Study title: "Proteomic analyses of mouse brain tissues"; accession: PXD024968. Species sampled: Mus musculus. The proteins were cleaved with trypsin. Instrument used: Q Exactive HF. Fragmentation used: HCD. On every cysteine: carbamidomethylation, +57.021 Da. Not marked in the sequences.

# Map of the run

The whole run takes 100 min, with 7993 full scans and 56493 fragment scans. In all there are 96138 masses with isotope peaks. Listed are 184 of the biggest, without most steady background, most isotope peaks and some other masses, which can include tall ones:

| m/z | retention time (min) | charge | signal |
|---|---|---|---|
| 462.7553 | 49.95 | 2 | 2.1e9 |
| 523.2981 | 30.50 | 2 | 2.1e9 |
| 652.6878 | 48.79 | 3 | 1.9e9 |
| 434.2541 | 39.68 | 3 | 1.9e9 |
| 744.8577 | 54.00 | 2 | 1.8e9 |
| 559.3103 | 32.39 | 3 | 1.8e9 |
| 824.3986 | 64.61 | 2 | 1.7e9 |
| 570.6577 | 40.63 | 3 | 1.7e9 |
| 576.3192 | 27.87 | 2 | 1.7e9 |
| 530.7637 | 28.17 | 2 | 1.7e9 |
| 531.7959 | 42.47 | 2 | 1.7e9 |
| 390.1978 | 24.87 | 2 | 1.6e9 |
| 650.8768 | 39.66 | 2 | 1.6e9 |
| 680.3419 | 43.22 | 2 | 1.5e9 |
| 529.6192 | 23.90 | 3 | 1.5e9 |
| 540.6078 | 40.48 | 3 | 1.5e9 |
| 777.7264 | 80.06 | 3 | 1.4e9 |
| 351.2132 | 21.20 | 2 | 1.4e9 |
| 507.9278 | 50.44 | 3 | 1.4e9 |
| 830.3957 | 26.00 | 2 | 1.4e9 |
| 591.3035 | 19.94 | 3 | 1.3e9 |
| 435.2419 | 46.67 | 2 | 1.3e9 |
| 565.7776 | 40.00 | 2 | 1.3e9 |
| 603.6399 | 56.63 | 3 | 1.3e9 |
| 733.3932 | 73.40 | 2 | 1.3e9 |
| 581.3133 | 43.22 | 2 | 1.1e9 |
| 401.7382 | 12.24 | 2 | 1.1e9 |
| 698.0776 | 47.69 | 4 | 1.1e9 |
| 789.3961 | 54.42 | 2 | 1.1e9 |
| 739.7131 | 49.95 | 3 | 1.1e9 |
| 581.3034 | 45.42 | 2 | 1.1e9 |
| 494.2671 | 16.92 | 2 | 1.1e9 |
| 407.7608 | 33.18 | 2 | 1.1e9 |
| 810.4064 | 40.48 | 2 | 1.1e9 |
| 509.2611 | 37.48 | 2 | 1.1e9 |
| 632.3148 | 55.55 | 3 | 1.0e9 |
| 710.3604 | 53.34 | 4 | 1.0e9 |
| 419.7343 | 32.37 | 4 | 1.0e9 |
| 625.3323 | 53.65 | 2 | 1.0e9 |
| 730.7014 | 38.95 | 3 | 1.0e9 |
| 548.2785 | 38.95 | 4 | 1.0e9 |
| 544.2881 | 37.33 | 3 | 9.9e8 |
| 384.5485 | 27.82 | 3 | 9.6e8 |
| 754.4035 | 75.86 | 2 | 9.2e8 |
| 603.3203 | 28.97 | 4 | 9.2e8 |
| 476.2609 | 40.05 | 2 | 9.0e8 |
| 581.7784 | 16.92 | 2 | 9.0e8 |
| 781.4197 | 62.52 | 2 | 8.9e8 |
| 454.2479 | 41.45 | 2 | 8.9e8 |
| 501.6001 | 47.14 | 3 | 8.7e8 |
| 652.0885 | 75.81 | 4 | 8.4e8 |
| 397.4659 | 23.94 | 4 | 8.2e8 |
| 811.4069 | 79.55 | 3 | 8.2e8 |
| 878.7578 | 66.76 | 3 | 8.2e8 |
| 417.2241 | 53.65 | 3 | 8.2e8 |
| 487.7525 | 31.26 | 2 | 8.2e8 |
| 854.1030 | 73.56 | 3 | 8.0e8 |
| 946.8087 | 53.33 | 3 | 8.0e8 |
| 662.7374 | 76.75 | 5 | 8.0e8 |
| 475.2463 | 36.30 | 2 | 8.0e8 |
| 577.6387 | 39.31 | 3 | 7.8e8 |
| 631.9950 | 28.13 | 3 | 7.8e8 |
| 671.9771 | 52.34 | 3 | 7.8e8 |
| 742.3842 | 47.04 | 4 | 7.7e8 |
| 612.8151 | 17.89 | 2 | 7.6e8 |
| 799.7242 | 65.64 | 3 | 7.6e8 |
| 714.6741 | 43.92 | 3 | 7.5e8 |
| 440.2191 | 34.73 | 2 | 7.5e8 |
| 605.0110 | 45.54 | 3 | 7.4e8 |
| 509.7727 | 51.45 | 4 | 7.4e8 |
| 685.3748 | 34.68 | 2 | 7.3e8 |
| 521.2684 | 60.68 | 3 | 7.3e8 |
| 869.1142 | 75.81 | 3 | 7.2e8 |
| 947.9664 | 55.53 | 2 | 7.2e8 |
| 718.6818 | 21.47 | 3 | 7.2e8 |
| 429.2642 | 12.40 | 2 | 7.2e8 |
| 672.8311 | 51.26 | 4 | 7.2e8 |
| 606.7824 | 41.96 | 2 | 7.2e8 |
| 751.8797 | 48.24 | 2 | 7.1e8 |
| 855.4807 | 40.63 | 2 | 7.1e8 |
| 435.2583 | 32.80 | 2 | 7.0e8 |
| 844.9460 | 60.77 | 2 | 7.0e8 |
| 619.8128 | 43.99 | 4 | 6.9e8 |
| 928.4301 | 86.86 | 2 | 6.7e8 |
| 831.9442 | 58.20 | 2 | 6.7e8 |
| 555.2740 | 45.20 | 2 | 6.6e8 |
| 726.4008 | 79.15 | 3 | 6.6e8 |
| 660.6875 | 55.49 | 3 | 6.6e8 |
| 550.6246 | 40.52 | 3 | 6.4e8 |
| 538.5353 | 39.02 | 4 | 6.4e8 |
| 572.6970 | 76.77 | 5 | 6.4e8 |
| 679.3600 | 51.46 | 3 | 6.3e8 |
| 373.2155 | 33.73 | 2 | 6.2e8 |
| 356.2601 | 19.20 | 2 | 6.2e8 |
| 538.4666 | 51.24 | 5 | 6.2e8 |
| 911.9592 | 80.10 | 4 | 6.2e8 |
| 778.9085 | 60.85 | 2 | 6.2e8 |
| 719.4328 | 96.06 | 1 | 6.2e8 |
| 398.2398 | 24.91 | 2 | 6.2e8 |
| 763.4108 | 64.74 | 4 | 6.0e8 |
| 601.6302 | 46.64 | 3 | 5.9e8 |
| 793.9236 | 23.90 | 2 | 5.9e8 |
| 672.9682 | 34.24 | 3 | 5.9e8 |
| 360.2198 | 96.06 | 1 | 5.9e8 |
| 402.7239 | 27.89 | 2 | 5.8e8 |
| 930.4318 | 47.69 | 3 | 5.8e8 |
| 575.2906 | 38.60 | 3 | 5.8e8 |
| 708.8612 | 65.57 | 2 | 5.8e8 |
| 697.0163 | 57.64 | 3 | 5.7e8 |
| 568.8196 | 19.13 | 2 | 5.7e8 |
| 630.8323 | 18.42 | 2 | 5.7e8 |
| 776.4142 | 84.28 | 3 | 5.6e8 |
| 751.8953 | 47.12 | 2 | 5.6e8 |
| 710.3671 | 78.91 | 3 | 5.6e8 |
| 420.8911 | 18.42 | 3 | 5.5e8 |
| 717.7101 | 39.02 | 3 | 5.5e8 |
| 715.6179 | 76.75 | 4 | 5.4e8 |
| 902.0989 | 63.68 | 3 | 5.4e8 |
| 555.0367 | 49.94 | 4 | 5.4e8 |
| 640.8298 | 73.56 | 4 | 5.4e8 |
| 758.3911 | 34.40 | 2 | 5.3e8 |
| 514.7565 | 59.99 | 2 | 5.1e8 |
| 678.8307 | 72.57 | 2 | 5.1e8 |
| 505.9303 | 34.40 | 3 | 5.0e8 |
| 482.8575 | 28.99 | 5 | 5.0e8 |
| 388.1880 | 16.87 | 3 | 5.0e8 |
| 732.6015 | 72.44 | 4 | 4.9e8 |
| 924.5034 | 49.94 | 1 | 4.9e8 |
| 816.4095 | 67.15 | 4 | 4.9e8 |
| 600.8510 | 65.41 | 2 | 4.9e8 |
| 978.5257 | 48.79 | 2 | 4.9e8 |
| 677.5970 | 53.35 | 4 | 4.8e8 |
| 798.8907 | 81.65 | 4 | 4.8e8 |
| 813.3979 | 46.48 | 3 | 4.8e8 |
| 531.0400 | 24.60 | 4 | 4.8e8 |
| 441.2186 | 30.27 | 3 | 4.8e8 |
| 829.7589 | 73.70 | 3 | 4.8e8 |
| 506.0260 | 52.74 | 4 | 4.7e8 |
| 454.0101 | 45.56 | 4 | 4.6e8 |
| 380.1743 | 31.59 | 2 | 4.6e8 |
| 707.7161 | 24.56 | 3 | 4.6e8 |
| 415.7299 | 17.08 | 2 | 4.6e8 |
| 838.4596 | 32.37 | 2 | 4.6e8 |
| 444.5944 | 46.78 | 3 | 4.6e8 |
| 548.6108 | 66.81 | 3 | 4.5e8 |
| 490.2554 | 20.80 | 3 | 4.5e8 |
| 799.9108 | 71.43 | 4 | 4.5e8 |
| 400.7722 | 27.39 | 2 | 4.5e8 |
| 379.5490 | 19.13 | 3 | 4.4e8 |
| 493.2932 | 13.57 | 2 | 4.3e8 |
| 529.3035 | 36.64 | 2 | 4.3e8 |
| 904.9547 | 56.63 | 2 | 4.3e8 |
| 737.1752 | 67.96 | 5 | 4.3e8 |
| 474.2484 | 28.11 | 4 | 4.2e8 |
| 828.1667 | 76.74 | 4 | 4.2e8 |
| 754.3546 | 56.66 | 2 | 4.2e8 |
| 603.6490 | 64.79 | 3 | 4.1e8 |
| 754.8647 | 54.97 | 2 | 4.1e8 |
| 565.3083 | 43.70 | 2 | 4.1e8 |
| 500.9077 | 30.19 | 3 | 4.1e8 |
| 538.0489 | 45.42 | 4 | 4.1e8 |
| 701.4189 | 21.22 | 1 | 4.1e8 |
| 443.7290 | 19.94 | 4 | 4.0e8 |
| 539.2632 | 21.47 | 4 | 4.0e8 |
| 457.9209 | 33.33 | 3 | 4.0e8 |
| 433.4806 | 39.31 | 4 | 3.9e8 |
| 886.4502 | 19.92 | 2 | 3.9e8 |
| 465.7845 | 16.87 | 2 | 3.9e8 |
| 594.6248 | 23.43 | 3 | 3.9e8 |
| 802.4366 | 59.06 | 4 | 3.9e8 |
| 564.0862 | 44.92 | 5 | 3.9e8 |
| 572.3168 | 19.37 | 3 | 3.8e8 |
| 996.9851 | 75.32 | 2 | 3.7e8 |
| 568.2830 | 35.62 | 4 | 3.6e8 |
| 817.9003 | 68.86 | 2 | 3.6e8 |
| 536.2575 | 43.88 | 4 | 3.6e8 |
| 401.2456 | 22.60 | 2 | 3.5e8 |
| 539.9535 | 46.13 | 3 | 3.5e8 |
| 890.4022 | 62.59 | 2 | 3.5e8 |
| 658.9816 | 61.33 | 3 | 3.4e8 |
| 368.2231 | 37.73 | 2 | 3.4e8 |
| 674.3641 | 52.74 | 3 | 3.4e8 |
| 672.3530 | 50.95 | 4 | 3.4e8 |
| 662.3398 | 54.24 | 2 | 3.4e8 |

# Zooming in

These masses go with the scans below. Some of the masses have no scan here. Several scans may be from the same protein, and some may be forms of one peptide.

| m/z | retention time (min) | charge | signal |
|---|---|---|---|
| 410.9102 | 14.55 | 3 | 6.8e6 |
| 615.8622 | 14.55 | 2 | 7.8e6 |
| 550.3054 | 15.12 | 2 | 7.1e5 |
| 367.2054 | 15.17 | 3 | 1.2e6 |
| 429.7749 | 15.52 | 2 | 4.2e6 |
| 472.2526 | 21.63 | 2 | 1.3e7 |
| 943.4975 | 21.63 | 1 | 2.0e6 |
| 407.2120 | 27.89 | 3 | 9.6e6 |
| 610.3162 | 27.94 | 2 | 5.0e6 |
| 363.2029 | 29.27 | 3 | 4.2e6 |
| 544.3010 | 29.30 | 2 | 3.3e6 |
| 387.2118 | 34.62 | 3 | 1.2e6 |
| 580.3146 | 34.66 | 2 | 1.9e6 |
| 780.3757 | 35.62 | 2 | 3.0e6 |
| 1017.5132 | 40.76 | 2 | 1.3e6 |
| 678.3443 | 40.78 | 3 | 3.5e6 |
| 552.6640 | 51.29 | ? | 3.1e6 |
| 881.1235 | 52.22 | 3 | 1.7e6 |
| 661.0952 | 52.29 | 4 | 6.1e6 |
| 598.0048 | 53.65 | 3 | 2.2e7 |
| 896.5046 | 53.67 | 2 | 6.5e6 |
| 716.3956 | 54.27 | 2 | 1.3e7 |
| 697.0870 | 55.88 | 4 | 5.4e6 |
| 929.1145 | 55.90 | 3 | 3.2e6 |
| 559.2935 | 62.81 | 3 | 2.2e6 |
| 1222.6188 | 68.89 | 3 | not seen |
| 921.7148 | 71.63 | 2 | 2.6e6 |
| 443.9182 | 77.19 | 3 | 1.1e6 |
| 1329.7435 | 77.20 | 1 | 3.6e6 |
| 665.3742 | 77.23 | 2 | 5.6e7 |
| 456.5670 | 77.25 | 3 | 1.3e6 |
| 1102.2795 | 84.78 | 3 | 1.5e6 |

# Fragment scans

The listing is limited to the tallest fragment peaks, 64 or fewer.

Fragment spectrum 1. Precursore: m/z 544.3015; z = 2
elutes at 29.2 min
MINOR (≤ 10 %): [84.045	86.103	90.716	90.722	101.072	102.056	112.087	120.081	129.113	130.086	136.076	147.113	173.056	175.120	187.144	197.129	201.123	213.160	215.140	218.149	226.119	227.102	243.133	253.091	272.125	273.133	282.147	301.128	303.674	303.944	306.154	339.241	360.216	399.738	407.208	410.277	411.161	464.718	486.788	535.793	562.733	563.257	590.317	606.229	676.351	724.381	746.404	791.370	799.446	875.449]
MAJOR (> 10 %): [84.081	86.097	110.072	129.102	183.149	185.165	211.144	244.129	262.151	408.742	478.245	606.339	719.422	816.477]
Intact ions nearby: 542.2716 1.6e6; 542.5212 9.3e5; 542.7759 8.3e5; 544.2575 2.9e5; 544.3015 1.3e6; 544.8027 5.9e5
Plausible peptides: {"DGVPLKATMR": "99%"}
From: Titin (Ttn, A2ASS6)
Explained peaks:
84.081: K-NH3 immonium
86.097: L/I immonium
112.087: R-NH3 immonium
129.113: R immonium
173.056: b2
175.120: y1
183.149: int PL-CO
197.129: int VP
211.144: int PL
244.129: a3
272.125: b3
303.674: y5++
339.241: int PLK
360.216: y6++
399.738: y7-H2O++
407.208: y3
408.742: y7++
410.277: int PLKA
478.245: y4
486.788: y9++
535.793: precursor-NH3++
606.339: y5
719.422: y6
799.446: y7-NH3
816.477: y7

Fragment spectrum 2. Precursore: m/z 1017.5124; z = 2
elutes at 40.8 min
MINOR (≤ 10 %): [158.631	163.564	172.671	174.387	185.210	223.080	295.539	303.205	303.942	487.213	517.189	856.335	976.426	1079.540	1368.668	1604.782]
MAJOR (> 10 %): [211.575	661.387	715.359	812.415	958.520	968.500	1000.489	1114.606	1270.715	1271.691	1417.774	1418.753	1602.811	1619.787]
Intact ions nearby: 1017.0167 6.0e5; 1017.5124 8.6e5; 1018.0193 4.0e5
Plausible peptides: {"VSGENEFGVGVPAETKEGVK at M+1": "90%"}
From: Titin (Ttn, A2ASS6)
Explained peaks:
303.205: y3
487.213: b5
661.387: y6
958.520: y9
976.426: b10
1114.606: y11
1270.715: y13
1417.774: y14

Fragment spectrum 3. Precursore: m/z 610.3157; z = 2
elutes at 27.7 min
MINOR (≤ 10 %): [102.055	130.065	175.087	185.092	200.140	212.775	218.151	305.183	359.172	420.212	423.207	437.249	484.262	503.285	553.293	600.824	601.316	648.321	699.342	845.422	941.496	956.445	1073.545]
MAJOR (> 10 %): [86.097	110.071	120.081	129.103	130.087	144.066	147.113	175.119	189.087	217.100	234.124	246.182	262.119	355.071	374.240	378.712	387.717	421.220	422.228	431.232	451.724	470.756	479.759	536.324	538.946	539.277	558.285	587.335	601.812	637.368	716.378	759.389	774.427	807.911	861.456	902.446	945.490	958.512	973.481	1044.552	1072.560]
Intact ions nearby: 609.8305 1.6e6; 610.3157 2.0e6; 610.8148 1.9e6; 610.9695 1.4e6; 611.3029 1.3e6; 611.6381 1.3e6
Plausible peptides: {"NFPSHTVYVR": "99%"}
From: Titin (Ttn, A2ASS6)
Explained peaks:
110.071: H immonium
120.081: F immonium
175.119: y1
185.092: int PS
234.124: a2
262.119: b2
359.172: b3
378.712: y6-H2O++
387.717: y6++
422.228: y7-H2O++
431.232: y7++
437.249: y3
470.756: y8-H2O++
479.759: y8++
536.324: y4
553.293: y9++
601.316: precursor-H2O++
637.368: y5
774.427: y6
861.456: y7
958.512: y8
Another precursor seems to contribute: RMSLVEEGAVK, charge 2, m/z 609.83; its peaks: y1 147.113, y2 246.182, y4 374.240, y5 503.285, b5 587.335, b6 716.378, b7 845.422, b8 902.446, b9 973.481

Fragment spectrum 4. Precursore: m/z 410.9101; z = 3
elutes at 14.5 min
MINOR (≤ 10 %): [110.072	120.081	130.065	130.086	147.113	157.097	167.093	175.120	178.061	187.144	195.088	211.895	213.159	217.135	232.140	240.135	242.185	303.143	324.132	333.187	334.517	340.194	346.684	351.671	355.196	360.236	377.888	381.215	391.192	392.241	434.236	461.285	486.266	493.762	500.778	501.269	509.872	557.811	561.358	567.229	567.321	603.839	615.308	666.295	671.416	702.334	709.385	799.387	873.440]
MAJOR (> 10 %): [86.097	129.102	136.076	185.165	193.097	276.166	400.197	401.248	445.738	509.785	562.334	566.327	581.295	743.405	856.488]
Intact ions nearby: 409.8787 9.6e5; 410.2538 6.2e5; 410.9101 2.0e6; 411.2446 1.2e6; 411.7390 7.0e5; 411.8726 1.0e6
Plausible peptides: {"VLKETIRDTR": "99%"}
From: Titin (Ttn, A2ASS6)
Explained peaks:
86.097: L/I immonium
175.120: y1
185.165: a2
213.159: b2
242.185: int LK
276.166: y2
340.194: y8+++
377.888: y9+++
381.215: y6++
391.192: y3
445.738: y7++
486.266: int TIRD
500.778: y8-H2O++
501.269: y8-NH3++
509.785: y8++
557.811: y9-NH3++
566.327: y9++
873.440: y7-NH3

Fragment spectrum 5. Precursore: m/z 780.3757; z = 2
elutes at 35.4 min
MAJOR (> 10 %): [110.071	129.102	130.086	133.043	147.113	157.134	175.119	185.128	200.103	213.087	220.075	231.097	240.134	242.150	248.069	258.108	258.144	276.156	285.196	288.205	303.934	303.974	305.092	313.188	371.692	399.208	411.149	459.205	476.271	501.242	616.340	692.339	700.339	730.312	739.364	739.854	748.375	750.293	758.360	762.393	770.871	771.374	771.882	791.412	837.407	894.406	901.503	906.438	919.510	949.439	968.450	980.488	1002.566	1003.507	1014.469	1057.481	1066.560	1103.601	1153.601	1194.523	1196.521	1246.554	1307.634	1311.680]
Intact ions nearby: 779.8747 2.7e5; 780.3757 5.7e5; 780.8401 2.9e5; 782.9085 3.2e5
Plausible peptides: {"CSGTSFKVTDLSEK at M+1": "99%"}
From: Titin (Ttn, A2ASS6)
Explained peaks:
129.102: y1-H2O
130.086: y1-NH3
133.043: a1
147.113: y1
220.075: a2
248.069: b2
258.144: y2-H2O
276.156: y2
305.092: b3
476.271: y4
692.339: y6
770.871: precursor-H2O++
771.374: precursor-H2O++ iso1
771.882: precursor-H2O++ iso2
791.412: y7
901.503: y8-H2O
919.510: y8
968.450: b9
1153.601: y10
1311.680: y12

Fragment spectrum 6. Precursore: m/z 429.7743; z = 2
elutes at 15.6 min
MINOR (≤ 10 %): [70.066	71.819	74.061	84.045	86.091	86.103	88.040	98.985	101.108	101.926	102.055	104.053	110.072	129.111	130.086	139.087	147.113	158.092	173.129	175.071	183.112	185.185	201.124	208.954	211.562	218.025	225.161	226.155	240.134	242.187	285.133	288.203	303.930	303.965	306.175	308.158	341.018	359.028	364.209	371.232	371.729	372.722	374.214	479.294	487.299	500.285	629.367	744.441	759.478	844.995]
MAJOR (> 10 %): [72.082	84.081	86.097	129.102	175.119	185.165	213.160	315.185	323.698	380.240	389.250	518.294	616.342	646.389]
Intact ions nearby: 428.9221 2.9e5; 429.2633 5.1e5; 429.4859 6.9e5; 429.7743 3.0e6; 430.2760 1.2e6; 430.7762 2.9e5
Relative to scan 4, this peptide measures about 372.17 Da lighter. Shared peaks include scan 4's b2 and y1. Moved by the same mass, divided by the ion's charge: that scan's y8++ to 323.698 (y5++ here), y9++ to 380.240 (y6++ here).
Plausible peptides: {"VLKETIR": "99%"}
From: Titin (Ttn, A2ASS6) (or a close relative)
Explained peaks:
72.082: V immonium
74.061: T immonium
84.045: E-H2O immonium
84.081: K-NH3 immonium
86.097: L/I immonium
101.108: K immonium
102.055: E immonium
158.092: y1-NH3
175.119: y1
185.165: a2
213.160: b2
242.187: int LK
288.203: y2
315.185: y5-NH3++
323.698: y5++
371.232: y6-H2O++
371.729: y6-NH3++
380.240: y6++
389.250: y3
500.285: y4-H2O
518.294: y4
629.367: y5-NH3
646.389: y5
759.478: y6

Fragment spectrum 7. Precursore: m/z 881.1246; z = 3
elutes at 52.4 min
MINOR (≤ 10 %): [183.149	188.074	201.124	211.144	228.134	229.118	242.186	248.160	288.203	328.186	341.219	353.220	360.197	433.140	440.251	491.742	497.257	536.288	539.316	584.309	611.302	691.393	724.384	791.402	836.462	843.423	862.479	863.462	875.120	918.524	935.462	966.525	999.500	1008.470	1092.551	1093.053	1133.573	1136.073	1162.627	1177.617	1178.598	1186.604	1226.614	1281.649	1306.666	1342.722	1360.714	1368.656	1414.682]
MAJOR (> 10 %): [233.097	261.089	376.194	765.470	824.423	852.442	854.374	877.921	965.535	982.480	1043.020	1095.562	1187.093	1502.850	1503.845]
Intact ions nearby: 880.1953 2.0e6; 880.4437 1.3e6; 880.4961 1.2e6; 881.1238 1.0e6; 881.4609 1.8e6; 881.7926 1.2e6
Plausible peptides: {"LGVTSVSKDSVSLSWLKPEHDGGSR": "99%"}
From: Titin (Ttn, A2ASS6)
Explained peaks:
201.124: int VT
242.186: a3
353.220: b4-H2O
376.194: y4
440.251: b5-H2O
491.742: y9++
539.316: b6-H2O
791.402: y22+++
824.423: y23+++
854.374: y8
875.120: precursor-H2O+++
935.462: y17++
982.480: y9
999.500: y18++
1043.020: y19++
1092.551: y20++
1093.053: y20++ iso1
1095.562: y10
1133.573: b21++
1136.073: y21++
1186.604: y22++
1281.649: y11
1342.722: b14-H2O
1360.714: b14
1368.656: y12

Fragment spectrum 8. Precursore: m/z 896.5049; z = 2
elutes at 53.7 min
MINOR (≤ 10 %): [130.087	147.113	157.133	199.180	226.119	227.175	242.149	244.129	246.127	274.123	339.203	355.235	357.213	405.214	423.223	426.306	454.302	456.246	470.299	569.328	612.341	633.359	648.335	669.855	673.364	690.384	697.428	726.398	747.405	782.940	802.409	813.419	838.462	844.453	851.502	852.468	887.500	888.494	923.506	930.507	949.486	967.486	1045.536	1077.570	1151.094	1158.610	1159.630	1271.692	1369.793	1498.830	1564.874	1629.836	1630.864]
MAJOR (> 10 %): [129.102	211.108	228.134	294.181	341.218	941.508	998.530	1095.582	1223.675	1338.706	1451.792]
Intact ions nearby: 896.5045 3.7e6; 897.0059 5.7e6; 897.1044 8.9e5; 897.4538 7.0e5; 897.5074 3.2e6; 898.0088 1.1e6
Plausible peptides: {"VQILDKPGPPGGPIEFK": "99%"}
From: Titin (Ttn, A2ASS6)
Explained peaks:
129.102: y1-H2O
130.087: y1-NH3
147.113: y1
199.180: int IL-CO
211.108: b2-NH3
227.175: int IL
228.134: b2
242.149: int QI
244.129: int DK
294.181: y2
341.218: b3
355.235: int QIL
357.213: int LDK
405.214: y3-H2O
423.223: y3
426.306: a4
454.302: b4
470.299: int ILDK
569.328: b5
612.341: y12++
633.359: y5
669.855: y13++
690.384: y6
697.428: b6
726.398: y14++
747.405: y7
782.940: y15++
838.462: y16-NH3++
844.453: y8
851.502: b8
887.500: precursor-H2O++
923.506: y9-H2O
941.508: y9
998.530: y10
1077.570: y11-H2O
1095.582: y11
1223.675: y12
1338.706: y13
1369.793: b14
1451.792: y14
1498.830: b15
1564.874: y15

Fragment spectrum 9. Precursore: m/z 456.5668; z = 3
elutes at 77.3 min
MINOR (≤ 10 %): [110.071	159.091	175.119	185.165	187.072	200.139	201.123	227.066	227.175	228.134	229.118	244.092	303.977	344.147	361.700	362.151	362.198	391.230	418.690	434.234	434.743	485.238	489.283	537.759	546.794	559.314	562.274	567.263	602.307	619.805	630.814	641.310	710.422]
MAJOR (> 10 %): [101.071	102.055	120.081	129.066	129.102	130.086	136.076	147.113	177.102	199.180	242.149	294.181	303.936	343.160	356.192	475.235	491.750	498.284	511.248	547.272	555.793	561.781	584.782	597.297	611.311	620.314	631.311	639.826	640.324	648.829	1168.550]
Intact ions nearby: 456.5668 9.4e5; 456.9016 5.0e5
Plausible peptides: {"AGEDVQLLIPFK plus a calcium ion in place of two protons (+37.947 Da), site not determined": "90%"}
From: Titin (Ttn, A2ASS6)
Explained peaks:
101.071: a2
102.055: E immonium
120.081: F immonium
129.066: b2
129.102: y1-H2O
130.086: y1-NH3
147.113: y1
294.181: y2
391.230: y3
546.794: y9-H2O++
555.793: y9++
611.311: y10-H2O++
620.314: y10++
639.826: y11-H2O++
640.324: y11-NH3++
648.829: y11++

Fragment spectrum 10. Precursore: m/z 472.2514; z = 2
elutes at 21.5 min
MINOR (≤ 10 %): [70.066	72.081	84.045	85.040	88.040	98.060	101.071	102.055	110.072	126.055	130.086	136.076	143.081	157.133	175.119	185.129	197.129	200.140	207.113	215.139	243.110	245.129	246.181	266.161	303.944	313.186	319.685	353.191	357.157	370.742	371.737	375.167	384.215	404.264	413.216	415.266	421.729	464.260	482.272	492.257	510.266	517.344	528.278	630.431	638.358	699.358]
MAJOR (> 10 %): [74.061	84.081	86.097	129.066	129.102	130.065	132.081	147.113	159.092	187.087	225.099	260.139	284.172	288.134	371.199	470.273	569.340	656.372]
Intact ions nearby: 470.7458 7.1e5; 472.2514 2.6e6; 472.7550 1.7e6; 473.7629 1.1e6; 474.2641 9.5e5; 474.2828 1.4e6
Plausible peptides: {"TWSVVSHK": "99%"}
From: Titin (Ttn, A2ASS6)
Explained peaks:
72.081: V immonium
74.061: a1
84.081: K-NH3 immonium
110.072: H immonium
129.102: y1-H2O
130.086: y1-NH3
147.113: y1
159.092: W immonium
225.099: int SH
260.139: a2
266.161: y2-H2O
284.172: y2
288.134: b2
319.685: y6-H2O++
353.191: y3-H2O
357.157: b3-H2O
371.199: y3
375.167: b3
413.216: y7-NH3++
421.729: y7++
470.273: y4
569.340: y5
638.358: y6-H2O
656.372: y6

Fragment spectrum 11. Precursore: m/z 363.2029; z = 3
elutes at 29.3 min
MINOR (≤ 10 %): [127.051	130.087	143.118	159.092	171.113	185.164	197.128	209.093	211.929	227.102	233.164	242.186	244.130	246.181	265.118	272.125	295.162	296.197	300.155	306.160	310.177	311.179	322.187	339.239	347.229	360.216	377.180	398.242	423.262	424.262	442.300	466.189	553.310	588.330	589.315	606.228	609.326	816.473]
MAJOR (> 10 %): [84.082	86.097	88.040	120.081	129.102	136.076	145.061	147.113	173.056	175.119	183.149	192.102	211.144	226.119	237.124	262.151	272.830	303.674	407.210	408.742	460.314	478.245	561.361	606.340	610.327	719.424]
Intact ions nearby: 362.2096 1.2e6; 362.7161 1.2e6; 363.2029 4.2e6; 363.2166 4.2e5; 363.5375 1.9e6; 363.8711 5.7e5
Same neutral mass as scan 1, at another charge and at about the same time. Shared peaks include scan 1's y3, y4, y5, y5++, y6, y6++, y7 and y7++.
Plausible peptides: {"DGVPLKATMR": "99%"}
From: Titin (Ttn, A2ASS6)
Explained peaks:
84.082: K-NH3 immonium
86.097: L/I immonium
88.040: a1
145.061: a2
173.056: b2
175.119: y1
183.149: int PL-CO
197.128: int VP
211.144: int PL
242.186: int LK
244.130: a3
272.125: b3
272.830: y7+++
295.162: y5-NH3++
303.674: y5++
306.160: y2
339.239: int PLK
360.216: y6++
407.210: y3
408.742: y7++
478.245: y4
588.330: y5-H2O
589.315: y5-NH3
606.340: y5
719.424: y6
816.473: y7

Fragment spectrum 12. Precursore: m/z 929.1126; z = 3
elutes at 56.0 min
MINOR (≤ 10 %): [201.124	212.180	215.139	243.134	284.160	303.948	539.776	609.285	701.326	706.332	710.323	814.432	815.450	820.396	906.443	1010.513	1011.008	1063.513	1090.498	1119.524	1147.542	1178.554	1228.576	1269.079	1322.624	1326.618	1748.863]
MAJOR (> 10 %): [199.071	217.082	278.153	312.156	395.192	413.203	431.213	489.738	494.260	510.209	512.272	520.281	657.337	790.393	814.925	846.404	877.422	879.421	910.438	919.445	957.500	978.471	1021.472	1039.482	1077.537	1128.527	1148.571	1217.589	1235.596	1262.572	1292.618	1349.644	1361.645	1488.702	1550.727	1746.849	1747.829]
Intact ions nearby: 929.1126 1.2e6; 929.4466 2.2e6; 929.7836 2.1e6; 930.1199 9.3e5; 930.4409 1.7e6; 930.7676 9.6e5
Plausible peptides: {"ESITVGWHEPVSNGGSAVTGYHLEMK": "99%"}
From: Titin (Ttn, A2ASS6)
Explained peaks:
199.071: b2-H2O
201.124: int SI
215.139: int IT
217.082: b2
243.134: int LE
278.153: y2
284.160: int PVS
312.156: b3-H2O
413.203: b4-H2O
431.213: b4
489.738: y8++
510.209: int GWHE
512.272: b5-H2O
520.281: y4
657.337: y5
710.323: b13-NH3++
820.396: y6
877.422: y7
910.438: b8
978.471: y8
1021.472: b9-H2O
1039.482: b9
1077.537: y9
1119.524: y21-H2O++
1128.527: y21++
1148.571: y10
1217.589: b11-H2O
1228.576: y23++
1235.596: b11
1292.618: y12
1322.624: b12
1349.644: y13
1550.727: b15
1746.849: y17

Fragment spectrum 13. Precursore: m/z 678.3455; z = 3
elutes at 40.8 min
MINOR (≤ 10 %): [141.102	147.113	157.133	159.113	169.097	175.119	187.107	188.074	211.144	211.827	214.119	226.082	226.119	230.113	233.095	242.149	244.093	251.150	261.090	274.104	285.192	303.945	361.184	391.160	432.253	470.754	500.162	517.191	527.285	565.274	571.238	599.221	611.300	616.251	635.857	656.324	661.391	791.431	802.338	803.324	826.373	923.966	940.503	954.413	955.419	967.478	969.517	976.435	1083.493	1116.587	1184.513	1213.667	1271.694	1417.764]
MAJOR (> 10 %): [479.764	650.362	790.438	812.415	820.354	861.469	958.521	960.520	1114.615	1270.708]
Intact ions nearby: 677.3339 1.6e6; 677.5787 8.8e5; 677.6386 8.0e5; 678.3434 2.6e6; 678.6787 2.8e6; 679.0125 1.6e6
Plausible peptides: {"VSGENEFGVGVPAETKEGVK": "99%"}
From: Titin (Ttn, A2ASS6)
Explained peaks:
147.113: y1
159.113: a2
169.097: b2-H2O
187.107: b2
214.119: int GVG
226.082: int EN-H2O
226.119: b3-H2O
244.093: int EN
274.104: int SGE
285.192: y3-H2O
391.160: int NEF
432.253: y4
470.754: y9-H2O++
479.764: y9++
527.285: int PAETK
599.221: b6-NH3
616.251: b6
635.857: y13++
656.324: int PAETKE
661.391: y6
790.438: y7
802.338: b8-H2O
803.324: b8-NH3
820.354: b8
861.469: y8
923.966: y18++
940.503: y9-H2O
958.521: y9
967.478: y19++
976.435: b10
1114.615: y11
1213.667: y12
1270.708: y13
1417.764: y14

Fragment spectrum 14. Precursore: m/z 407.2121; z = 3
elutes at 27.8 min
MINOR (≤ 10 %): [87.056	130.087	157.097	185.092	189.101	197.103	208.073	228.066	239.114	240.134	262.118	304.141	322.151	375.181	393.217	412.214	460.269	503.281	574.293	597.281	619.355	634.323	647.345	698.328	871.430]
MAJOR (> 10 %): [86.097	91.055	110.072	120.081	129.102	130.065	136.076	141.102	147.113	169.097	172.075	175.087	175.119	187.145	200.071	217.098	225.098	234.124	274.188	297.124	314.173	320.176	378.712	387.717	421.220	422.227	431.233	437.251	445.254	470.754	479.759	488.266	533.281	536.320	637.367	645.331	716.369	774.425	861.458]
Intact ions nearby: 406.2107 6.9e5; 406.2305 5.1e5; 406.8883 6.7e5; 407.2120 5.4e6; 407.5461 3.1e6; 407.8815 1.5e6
The same neutral mass as scan 3, in a different charge state and at about the same time. The peaks in common include scan 3's y3, y4, y5, y6, y6++, y7, y7++ and y8++.
Plausible peptides: {"NFPSHTVYVR": "99%"}
From: Titin (Ttn, A2ASS6)
Explained peaks:
87.056: a1
110.072: H immonium
120.081: F immonium
136.076: Y immonium
157.097: int PS-CO
175.119: y1
185.092: int PS
197.103: int SH-CO
225.098: int SH
234.124: a2
239.114: int HT
262.118: b2
274.188: y2
304.141: int PSH-H2O
320.176: y8+++
322.151: int PSH
378.712: y6-H2O++
387.717: y6++
422.227: y7-H2O++
431.233: y7++
437.251: y3
470.754: y8-H2O++
479.759: y8++
536.320: y4
619.355: y5-H2O
637.367: y5
774.425: y6
861.458: y7

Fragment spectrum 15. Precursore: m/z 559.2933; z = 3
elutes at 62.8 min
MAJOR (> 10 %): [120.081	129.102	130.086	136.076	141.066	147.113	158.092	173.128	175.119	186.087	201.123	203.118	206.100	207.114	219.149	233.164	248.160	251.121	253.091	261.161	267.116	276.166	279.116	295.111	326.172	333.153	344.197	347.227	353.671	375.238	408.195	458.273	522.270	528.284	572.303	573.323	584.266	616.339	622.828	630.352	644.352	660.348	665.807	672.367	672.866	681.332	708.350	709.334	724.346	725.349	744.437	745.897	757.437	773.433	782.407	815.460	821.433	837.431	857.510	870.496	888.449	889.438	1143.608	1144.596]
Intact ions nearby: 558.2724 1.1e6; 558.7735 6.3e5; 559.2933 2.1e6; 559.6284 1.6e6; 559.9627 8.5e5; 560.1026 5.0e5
Plausible peptides: unknown

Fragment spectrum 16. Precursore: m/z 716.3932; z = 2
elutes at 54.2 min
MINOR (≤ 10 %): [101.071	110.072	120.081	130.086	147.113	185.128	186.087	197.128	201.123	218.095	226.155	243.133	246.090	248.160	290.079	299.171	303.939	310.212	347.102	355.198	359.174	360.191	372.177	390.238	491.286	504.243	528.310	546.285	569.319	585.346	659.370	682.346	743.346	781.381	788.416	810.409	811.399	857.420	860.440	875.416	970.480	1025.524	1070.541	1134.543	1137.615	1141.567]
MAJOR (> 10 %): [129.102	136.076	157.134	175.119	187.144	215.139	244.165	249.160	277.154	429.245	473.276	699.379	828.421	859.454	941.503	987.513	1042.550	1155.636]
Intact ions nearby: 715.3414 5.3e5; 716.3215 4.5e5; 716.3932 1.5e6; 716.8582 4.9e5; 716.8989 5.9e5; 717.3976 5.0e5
Plausible peptides: {"YILTIENGVGQPK": "99%"}
From: Titin (Ttn, A2ASS6)
Explained peaks:
101.071: Q immonium
129.102: y1-H2O
130.086: y1-NH3
136.076: Y immonium
147.113: y1
186.087: int GQ
187.144: int LT-CO
197.128: int LT-H2O
215.139: int LT
226.155: y2-H2O
243.133: int IE
244.165: y2
249.160: a2
277.154: b2
355.198: y3-NH3
390.238: b3
429.245: y4
473.276: b4-H2O
491.286: b4
528.310: y5
569.319: y11-H2O++
682.346: y7-NH3
699.379: y7
810.409: y8-H2O
811.399: y8-NH3
828.421: y8
941.503: y9
1025.524: y10-NH3
1042.550: y10
1137.615: y11-H2O
1155.636: y11

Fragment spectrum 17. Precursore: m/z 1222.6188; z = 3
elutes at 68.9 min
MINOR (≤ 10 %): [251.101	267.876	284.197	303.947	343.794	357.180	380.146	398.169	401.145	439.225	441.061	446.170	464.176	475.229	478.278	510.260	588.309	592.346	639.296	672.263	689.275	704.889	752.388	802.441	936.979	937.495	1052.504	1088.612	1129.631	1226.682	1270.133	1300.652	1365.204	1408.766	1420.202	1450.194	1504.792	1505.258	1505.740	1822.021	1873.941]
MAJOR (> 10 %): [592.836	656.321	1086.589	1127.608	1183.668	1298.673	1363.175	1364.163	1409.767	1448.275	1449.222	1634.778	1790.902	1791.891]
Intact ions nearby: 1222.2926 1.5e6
Plausible peptides: {"VLAENEIGIGEPCETTEPVKAAEVPAPIRDLSMK at M+2": "50%", "VLAEN[+0.9840]EIGIGEPCETTEPVKAAEVPAPIRDLSMK at M+1": "10%"}
A deamidated peptide is hard to tell from a heavier isotope of the unmodified one.
From: Titin (Ttn, A2ASS6), if the peptide is right
Explained peaks (top candidate):
284.197: b3
478.278: y4
510.260: b5-NH3
639.296: b6-NH3
656.321: b6
704.889: y13-H2O++
752.388: b7-NH3
1127.608: y10
1226.682: y11
1270.133: y23++
1363.175: y25++
1408.766: y13-H2O
1409.767: y13-NH3
1449.222: b28-H2O++
1504.792: y28++
1822.021: y17

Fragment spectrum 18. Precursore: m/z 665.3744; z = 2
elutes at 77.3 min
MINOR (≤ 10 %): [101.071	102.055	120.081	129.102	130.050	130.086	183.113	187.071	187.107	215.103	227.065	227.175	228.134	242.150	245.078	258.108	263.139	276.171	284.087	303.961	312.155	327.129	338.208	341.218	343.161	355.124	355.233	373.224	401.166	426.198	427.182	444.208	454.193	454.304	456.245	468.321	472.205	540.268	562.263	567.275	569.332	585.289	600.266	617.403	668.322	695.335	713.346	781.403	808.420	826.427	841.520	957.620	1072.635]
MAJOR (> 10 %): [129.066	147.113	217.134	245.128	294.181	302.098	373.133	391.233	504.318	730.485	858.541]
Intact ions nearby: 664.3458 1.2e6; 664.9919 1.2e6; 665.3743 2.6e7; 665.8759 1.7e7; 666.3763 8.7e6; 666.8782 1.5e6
Against scan 9, this peptide measures about 37.94 Da lighter. Shared peaks include that scan's b2, y1, y2 and y3.
Plausible peptides: {"AGEDVQLLIPFK": "99%"}
From: Titin (Ttn, A2ASS6)
Explained peaks:
101.071: a2
102.055: E immonium
120.081: F immonium
129.066: b2
129.102: y1-H2O
130.086: y1-NH3
147.113: y1
187.071: int GE
187.107: int DV-CO
215.103: int DV
217.134: int PF-CO
227.065: int ED-H2O
227.175: int LL
228.134: int VQ
242.150: int QL
245.078: int ED
245.128: int PF
258.108: b3
276.171: y2-H2O
284.087: int GED-H2O
294.181: y2
302.098: int GED
341.218: int VQL
343.161: int DVQ
355.124: b4-H2O
355.233: int QLL
373.133: b4
373.224: y3-H2O
391.233: y3
401.166: int GEDV
444.208: a5
454.193: b5-H2O
454.304: int VQLL
456.245: int DVQL
468.321: int QLLI
472.205: b5
504.318: y4
600.266: b6
617.403: y5
695.335: b7-H2O
713.346: b7
730.485: y6
808.420: b8-H2O
826.427: b8
841.520: y7-NH3
858.541: y7
957.620: y8
1072.635: y9

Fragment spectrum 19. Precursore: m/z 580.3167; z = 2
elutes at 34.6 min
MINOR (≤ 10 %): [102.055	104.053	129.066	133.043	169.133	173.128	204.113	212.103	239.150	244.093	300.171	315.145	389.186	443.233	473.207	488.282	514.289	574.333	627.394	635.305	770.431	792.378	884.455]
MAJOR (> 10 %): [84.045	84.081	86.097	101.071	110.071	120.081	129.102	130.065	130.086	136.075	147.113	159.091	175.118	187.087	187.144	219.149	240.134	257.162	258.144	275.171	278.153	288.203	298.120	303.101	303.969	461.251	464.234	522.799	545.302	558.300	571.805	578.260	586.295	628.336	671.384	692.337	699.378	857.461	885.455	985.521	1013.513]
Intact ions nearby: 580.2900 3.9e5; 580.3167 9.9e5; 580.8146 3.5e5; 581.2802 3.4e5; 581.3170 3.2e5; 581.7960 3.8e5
Plausible peptides: {"DRNSILWQK": "99%"}
From: Titin (Ttn, A2ASS6)
Explained peaks:
84.045: Q-NH3 immonium
84.081: K-NH3 immonium
86.097: L/I immonium
101.071: Q immonium
129.102: y1-H2O
130.086: y1-NH3
147.113: y1
159.091: W immonium
257.162: y2-H2O
258.144: y2-NH3
275.171: y2
300.171: int LW
315.145: int WQ
443.233: b7++
461.251: y3
473.207: b4
514.289: y8-NH3++
522.799: y8++
558.300: a5
571.805: precursor-NH3++
574.333: y4
586.295: b5
671.384: a6
699.378: b6
857.461: a7
885.455: b7
985.521: a8
1013.513: b8

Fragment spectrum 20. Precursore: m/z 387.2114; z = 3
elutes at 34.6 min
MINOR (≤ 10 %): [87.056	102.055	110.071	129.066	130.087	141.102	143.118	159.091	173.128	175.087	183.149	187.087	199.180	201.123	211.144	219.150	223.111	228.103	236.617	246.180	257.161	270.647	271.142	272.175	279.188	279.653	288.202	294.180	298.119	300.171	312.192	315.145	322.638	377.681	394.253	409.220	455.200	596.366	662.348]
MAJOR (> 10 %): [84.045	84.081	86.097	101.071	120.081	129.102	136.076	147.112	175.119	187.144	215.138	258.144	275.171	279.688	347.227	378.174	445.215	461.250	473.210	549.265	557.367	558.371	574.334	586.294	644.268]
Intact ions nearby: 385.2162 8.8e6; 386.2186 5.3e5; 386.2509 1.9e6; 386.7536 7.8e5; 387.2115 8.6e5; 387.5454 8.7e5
Same neutral mass as scan 19, in a different charge state and at about the same time. Shared peaks include scan 19's b4, b5, y1, y2, y3 and y4.
Plausible peptides: {"DRNSILWQK": "99%"}
From: Titin (Ttn, A2ASS6)
Explained peaks:
84.045: Q-NH3 immonium
84.081: K-NH3 immonium
86.097: L/I immonium
87.056: N immonium
101.071: Q immonium
129.102: y1-H2O
130.087: y1-NH3
147.112: y1
159.091: W immonium
228.103: b4-H2O++
257.161: y2-H2O
258.144: y2-NH3
275.171: y2
445.215: a4
455.200: b4-H2O
461.250: y3
473.210: b4
574.334: y4
586.294: b5

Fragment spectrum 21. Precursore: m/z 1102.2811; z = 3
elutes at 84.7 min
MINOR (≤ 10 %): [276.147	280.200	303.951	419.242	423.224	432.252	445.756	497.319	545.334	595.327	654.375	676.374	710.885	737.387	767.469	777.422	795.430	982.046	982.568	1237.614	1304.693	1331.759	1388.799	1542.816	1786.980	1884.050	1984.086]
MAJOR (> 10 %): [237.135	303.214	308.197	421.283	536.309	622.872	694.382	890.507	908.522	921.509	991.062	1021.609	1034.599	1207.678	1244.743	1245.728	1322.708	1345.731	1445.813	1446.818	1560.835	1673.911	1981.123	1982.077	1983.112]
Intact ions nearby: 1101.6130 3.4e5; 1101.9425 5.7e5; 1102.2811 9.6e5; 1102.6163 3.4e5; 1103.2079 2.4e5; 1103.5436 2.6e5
Plausible peptides: {"HVSLGTVTLLWDPPLIDGGSPIINYVIEKR at M+2": "99%"}
From: Titin (Ttn, A2ASS6)
Explained peaks:
237.135: b2
303.214: y2
308.197: int PPL
419.242: b4-H2O
421.283: int PPLI
423.224: int DPPL
432.252: y3
445.756: b9-H2O++
536.309: int PPLID
545.334: y4
595.327: b6
622.872: y10++
676.374: b7-H2O
694.382: b7
777.422: b8-H2O
795.430: b8
890.507: b9-H2O
908.522: b9
921.509: y7
982.046: y18-H2O++
991.062: y18++
1021.609: b10
1034.599: y8
1207.678: b11
1244.743: y10
1304.693: b12-H2O
1322.708: b12
1331.759: y11
1345.731: y24-H2O++
1388.799: y12
1445.813: y13
1446.818: y13 iso1
1542.816: y14-H2O
1560.835: y14
1673.911: y15
1786.980: y16
1884.050: y17
1981.123: y18

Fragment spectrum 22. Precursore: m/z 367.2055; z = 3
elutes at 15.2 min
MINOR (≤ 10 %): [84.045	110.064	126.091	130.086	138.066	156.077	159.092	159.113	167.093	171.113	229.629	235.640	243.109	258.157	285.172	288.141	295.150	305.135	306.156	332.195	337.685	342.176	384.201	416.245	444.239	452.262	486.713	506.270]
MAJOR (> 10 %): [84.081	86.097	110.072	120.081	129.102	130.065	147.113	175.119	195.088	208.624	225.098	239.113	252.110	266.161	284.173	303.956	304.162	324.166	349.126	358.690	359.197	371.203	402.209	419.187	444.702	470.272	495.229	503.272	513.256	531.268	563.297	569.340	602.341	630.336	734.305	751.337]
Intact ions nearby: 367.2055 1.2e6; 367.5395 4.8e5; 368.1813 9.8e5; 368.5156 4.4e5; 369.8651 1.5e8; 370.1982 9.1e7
Compared with scan 10, the neutral mass is about 156.11 Da heavier. Shared peaks include that scan's y1, y2, y3, y4 and y5. Shifted by that mass: scan 10's b2 to 444.239 (b3 here), b3 to 531.268 (b4 here).
Plausible peptides: {"RTWSVVSHK": "99%"}
From: Titin (Ttn, A2ASS6)
Explained peaks:
84.081: K-NH3 immonium
110.072: H immonium
129.102: y1-H2O
130.086: y1-NH3
147.113: y1
159.092: W immonium
235.640: y4++
258.157: b2
266.161: y2-H2O
284.173: y2
285.172: y5++
306.156: int VSH-H2O
324.166: int VSH
371.203: y3
416.245: a3
444.239: b3
452.262: y4-H2O
470.272: y4
503.272: a4
513.256: b4-H2O
531.268: b4
569.340: y5
602.341: a5
630.336: b5

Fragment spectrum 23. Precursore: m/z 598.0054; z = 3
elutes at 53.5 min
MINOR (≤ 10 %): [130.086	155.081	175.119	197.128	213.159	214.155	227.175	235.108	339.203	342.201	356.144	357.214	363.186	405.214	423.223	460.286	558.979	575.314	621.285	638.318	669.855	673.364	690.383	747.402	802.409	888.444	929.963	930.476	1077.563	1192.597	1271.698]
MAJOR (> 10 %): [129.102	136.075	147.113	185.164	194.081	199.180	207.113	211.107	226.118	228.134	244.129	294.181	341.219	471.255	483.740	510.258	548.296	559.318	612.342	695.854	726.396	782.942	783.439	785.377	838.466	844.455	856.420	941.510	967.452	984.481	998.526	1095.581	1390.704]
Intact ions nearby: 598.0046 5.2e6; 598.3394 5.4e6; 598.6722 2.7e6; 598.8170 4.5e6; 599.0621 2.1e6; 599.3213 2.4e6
The same neutral mass as scan 8, in a different charge state and at about the same time. Shared peaks include that scan's y8, y9, y10, y11, y12++, y13++, y14++ and y15++.
Plausible peptides: {"VQILDKPGPPGGPIEFK": "99%"}
From: Titin (Ttn, A2ASS6)
Explained peaks:
129.102: y1-H2O
130.086: y1-NH3
147.113: y1
155.081: int PG
199.180: int IL-CO
211.107: b2-NH3
227.175: int IL
228.134: b2
244.129: int DK
294.181: y2
341.219: b3
342.201: int ILD
357.214: int LDK
405.214: y3-H2O
423.223: y3
471.255: y9++
548.296: y11++
612.342: y12++
669.855: y13++
690.383: y6
726.396: y14++
747.402: y7
782.942: y15++
783.439: y15++ iso1
844.455: y8
941.510: y9
998.526: y10
1077.563: y11-H2O
1095.581: y11

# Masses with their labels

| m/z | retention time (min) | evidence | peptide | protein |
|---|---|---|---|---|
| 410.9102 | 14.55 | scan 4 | VLKETIRDTR | Ttn |
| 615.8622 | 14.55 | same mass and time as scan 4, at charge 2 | VLKETIRDTR | Ttn |
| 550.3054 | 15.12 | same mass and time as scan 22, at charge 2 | RTWSVVSHK | Ttn |
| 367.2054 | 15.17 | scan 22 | RTWSVVSHK | Ttn |
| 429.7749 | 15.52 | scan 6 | VLKETIR | Ttn (or a close relative) |
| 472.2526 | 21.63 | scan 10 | TWSVVSHK | Ttn |
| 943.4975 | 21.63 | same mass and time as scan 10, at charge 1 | TWSVVSHK | Ttn |
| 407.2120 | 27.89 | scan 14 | NFPSHTVYVR | Ttn |
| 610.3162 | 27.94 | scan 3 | NFPSHTVYVR | Ttn |
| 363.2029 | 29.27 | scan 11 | DGVPLKATMR | Ttn |
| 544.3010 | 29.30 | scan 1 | DGVPLKATMR | Ttn |
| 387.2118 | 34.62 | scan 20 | DRNSILWQK | Ttn |
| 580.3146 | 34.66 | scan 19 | DRNSILWQK | Ttn |
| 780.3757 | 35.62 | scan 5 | CSGTSFKVTDLSEK at M+1 | Ttn |
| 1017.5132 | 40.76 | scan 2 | VSGENEFGVGVPAETKEGVK at M+1 | Ttn |
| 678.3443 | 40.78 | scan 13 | VSGENEFGVGVPAETKEGVK | Ttn |
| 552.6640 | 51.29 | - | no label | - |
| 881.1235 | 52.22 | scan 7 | LGVTSVSKDSVSLSWLKPEHDGGSR | Ttn |
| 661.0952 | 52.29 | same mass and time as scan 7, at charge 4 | LGVTSVSKDSVSLSWLKPEHDGGSR | Ttn |
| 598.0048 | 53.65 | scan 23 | VQILDKPGPPGGPIEFK | Ttn |
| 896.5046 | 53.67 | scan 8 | VQILDKPGPPGGPIEFK | Ttn |
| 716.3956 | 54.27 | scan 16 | YILTIENGVGQPK | Ttn |
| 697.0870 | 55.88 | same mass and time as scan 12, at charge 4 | ESITVGWHEPVSNGGSAVTGYHLEMK | Ttn |
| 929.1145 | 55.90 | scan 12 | ESITVGWHEPVSNGGSAVTGYHLEMK | Ttn |
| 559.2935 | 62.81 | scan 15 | no label | - |
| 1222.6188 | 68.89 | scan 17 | VLAENEIGIGEPCETTEPVKAAEVPAPIRDLSMK at M+2 (only a guess) | Ttn, if the peptide is right |
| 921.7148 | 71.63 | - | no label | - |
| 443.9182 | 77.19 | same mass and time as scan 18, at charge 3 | AGEDVQLLIPFK | Ttn |
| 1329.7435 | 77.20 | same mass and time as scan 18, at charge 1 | AGEDVQLLIPFK | Ttn |
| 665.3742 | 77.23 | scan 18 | AGEDVQLLIPFK | Ttn |
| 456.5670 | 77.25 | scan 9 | AGEDVQLLIPFK with a calcium ion in place of two protons (+37.947 Da) (unlocalised) | Ttn |
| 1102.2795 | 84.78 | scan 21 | HVSLGTVTLLWDPPLIDGGSPIINYVIEKR at M+2 | Ttn |

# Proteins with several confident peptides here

- Scans 1, 2, 3, 4, 5, 6, 7, 8, 9, 10, 11, 12, 13, 14, 16, 18, 19, 20, 21, 22 and 23: 15 peptides of Titin (Ttn, A2ASS6). These scans cover residues 28140-28159, 28170-28194, 28269-28278, 28302-28311, 28473-28507, 28749-28765, 28904-28913, 29074-29085, 29131-29143, 29165-29194 and 29199-29221 of its 35213 residues. 1 of the peptides could also come from a close relative. Scan 17 may belong here too.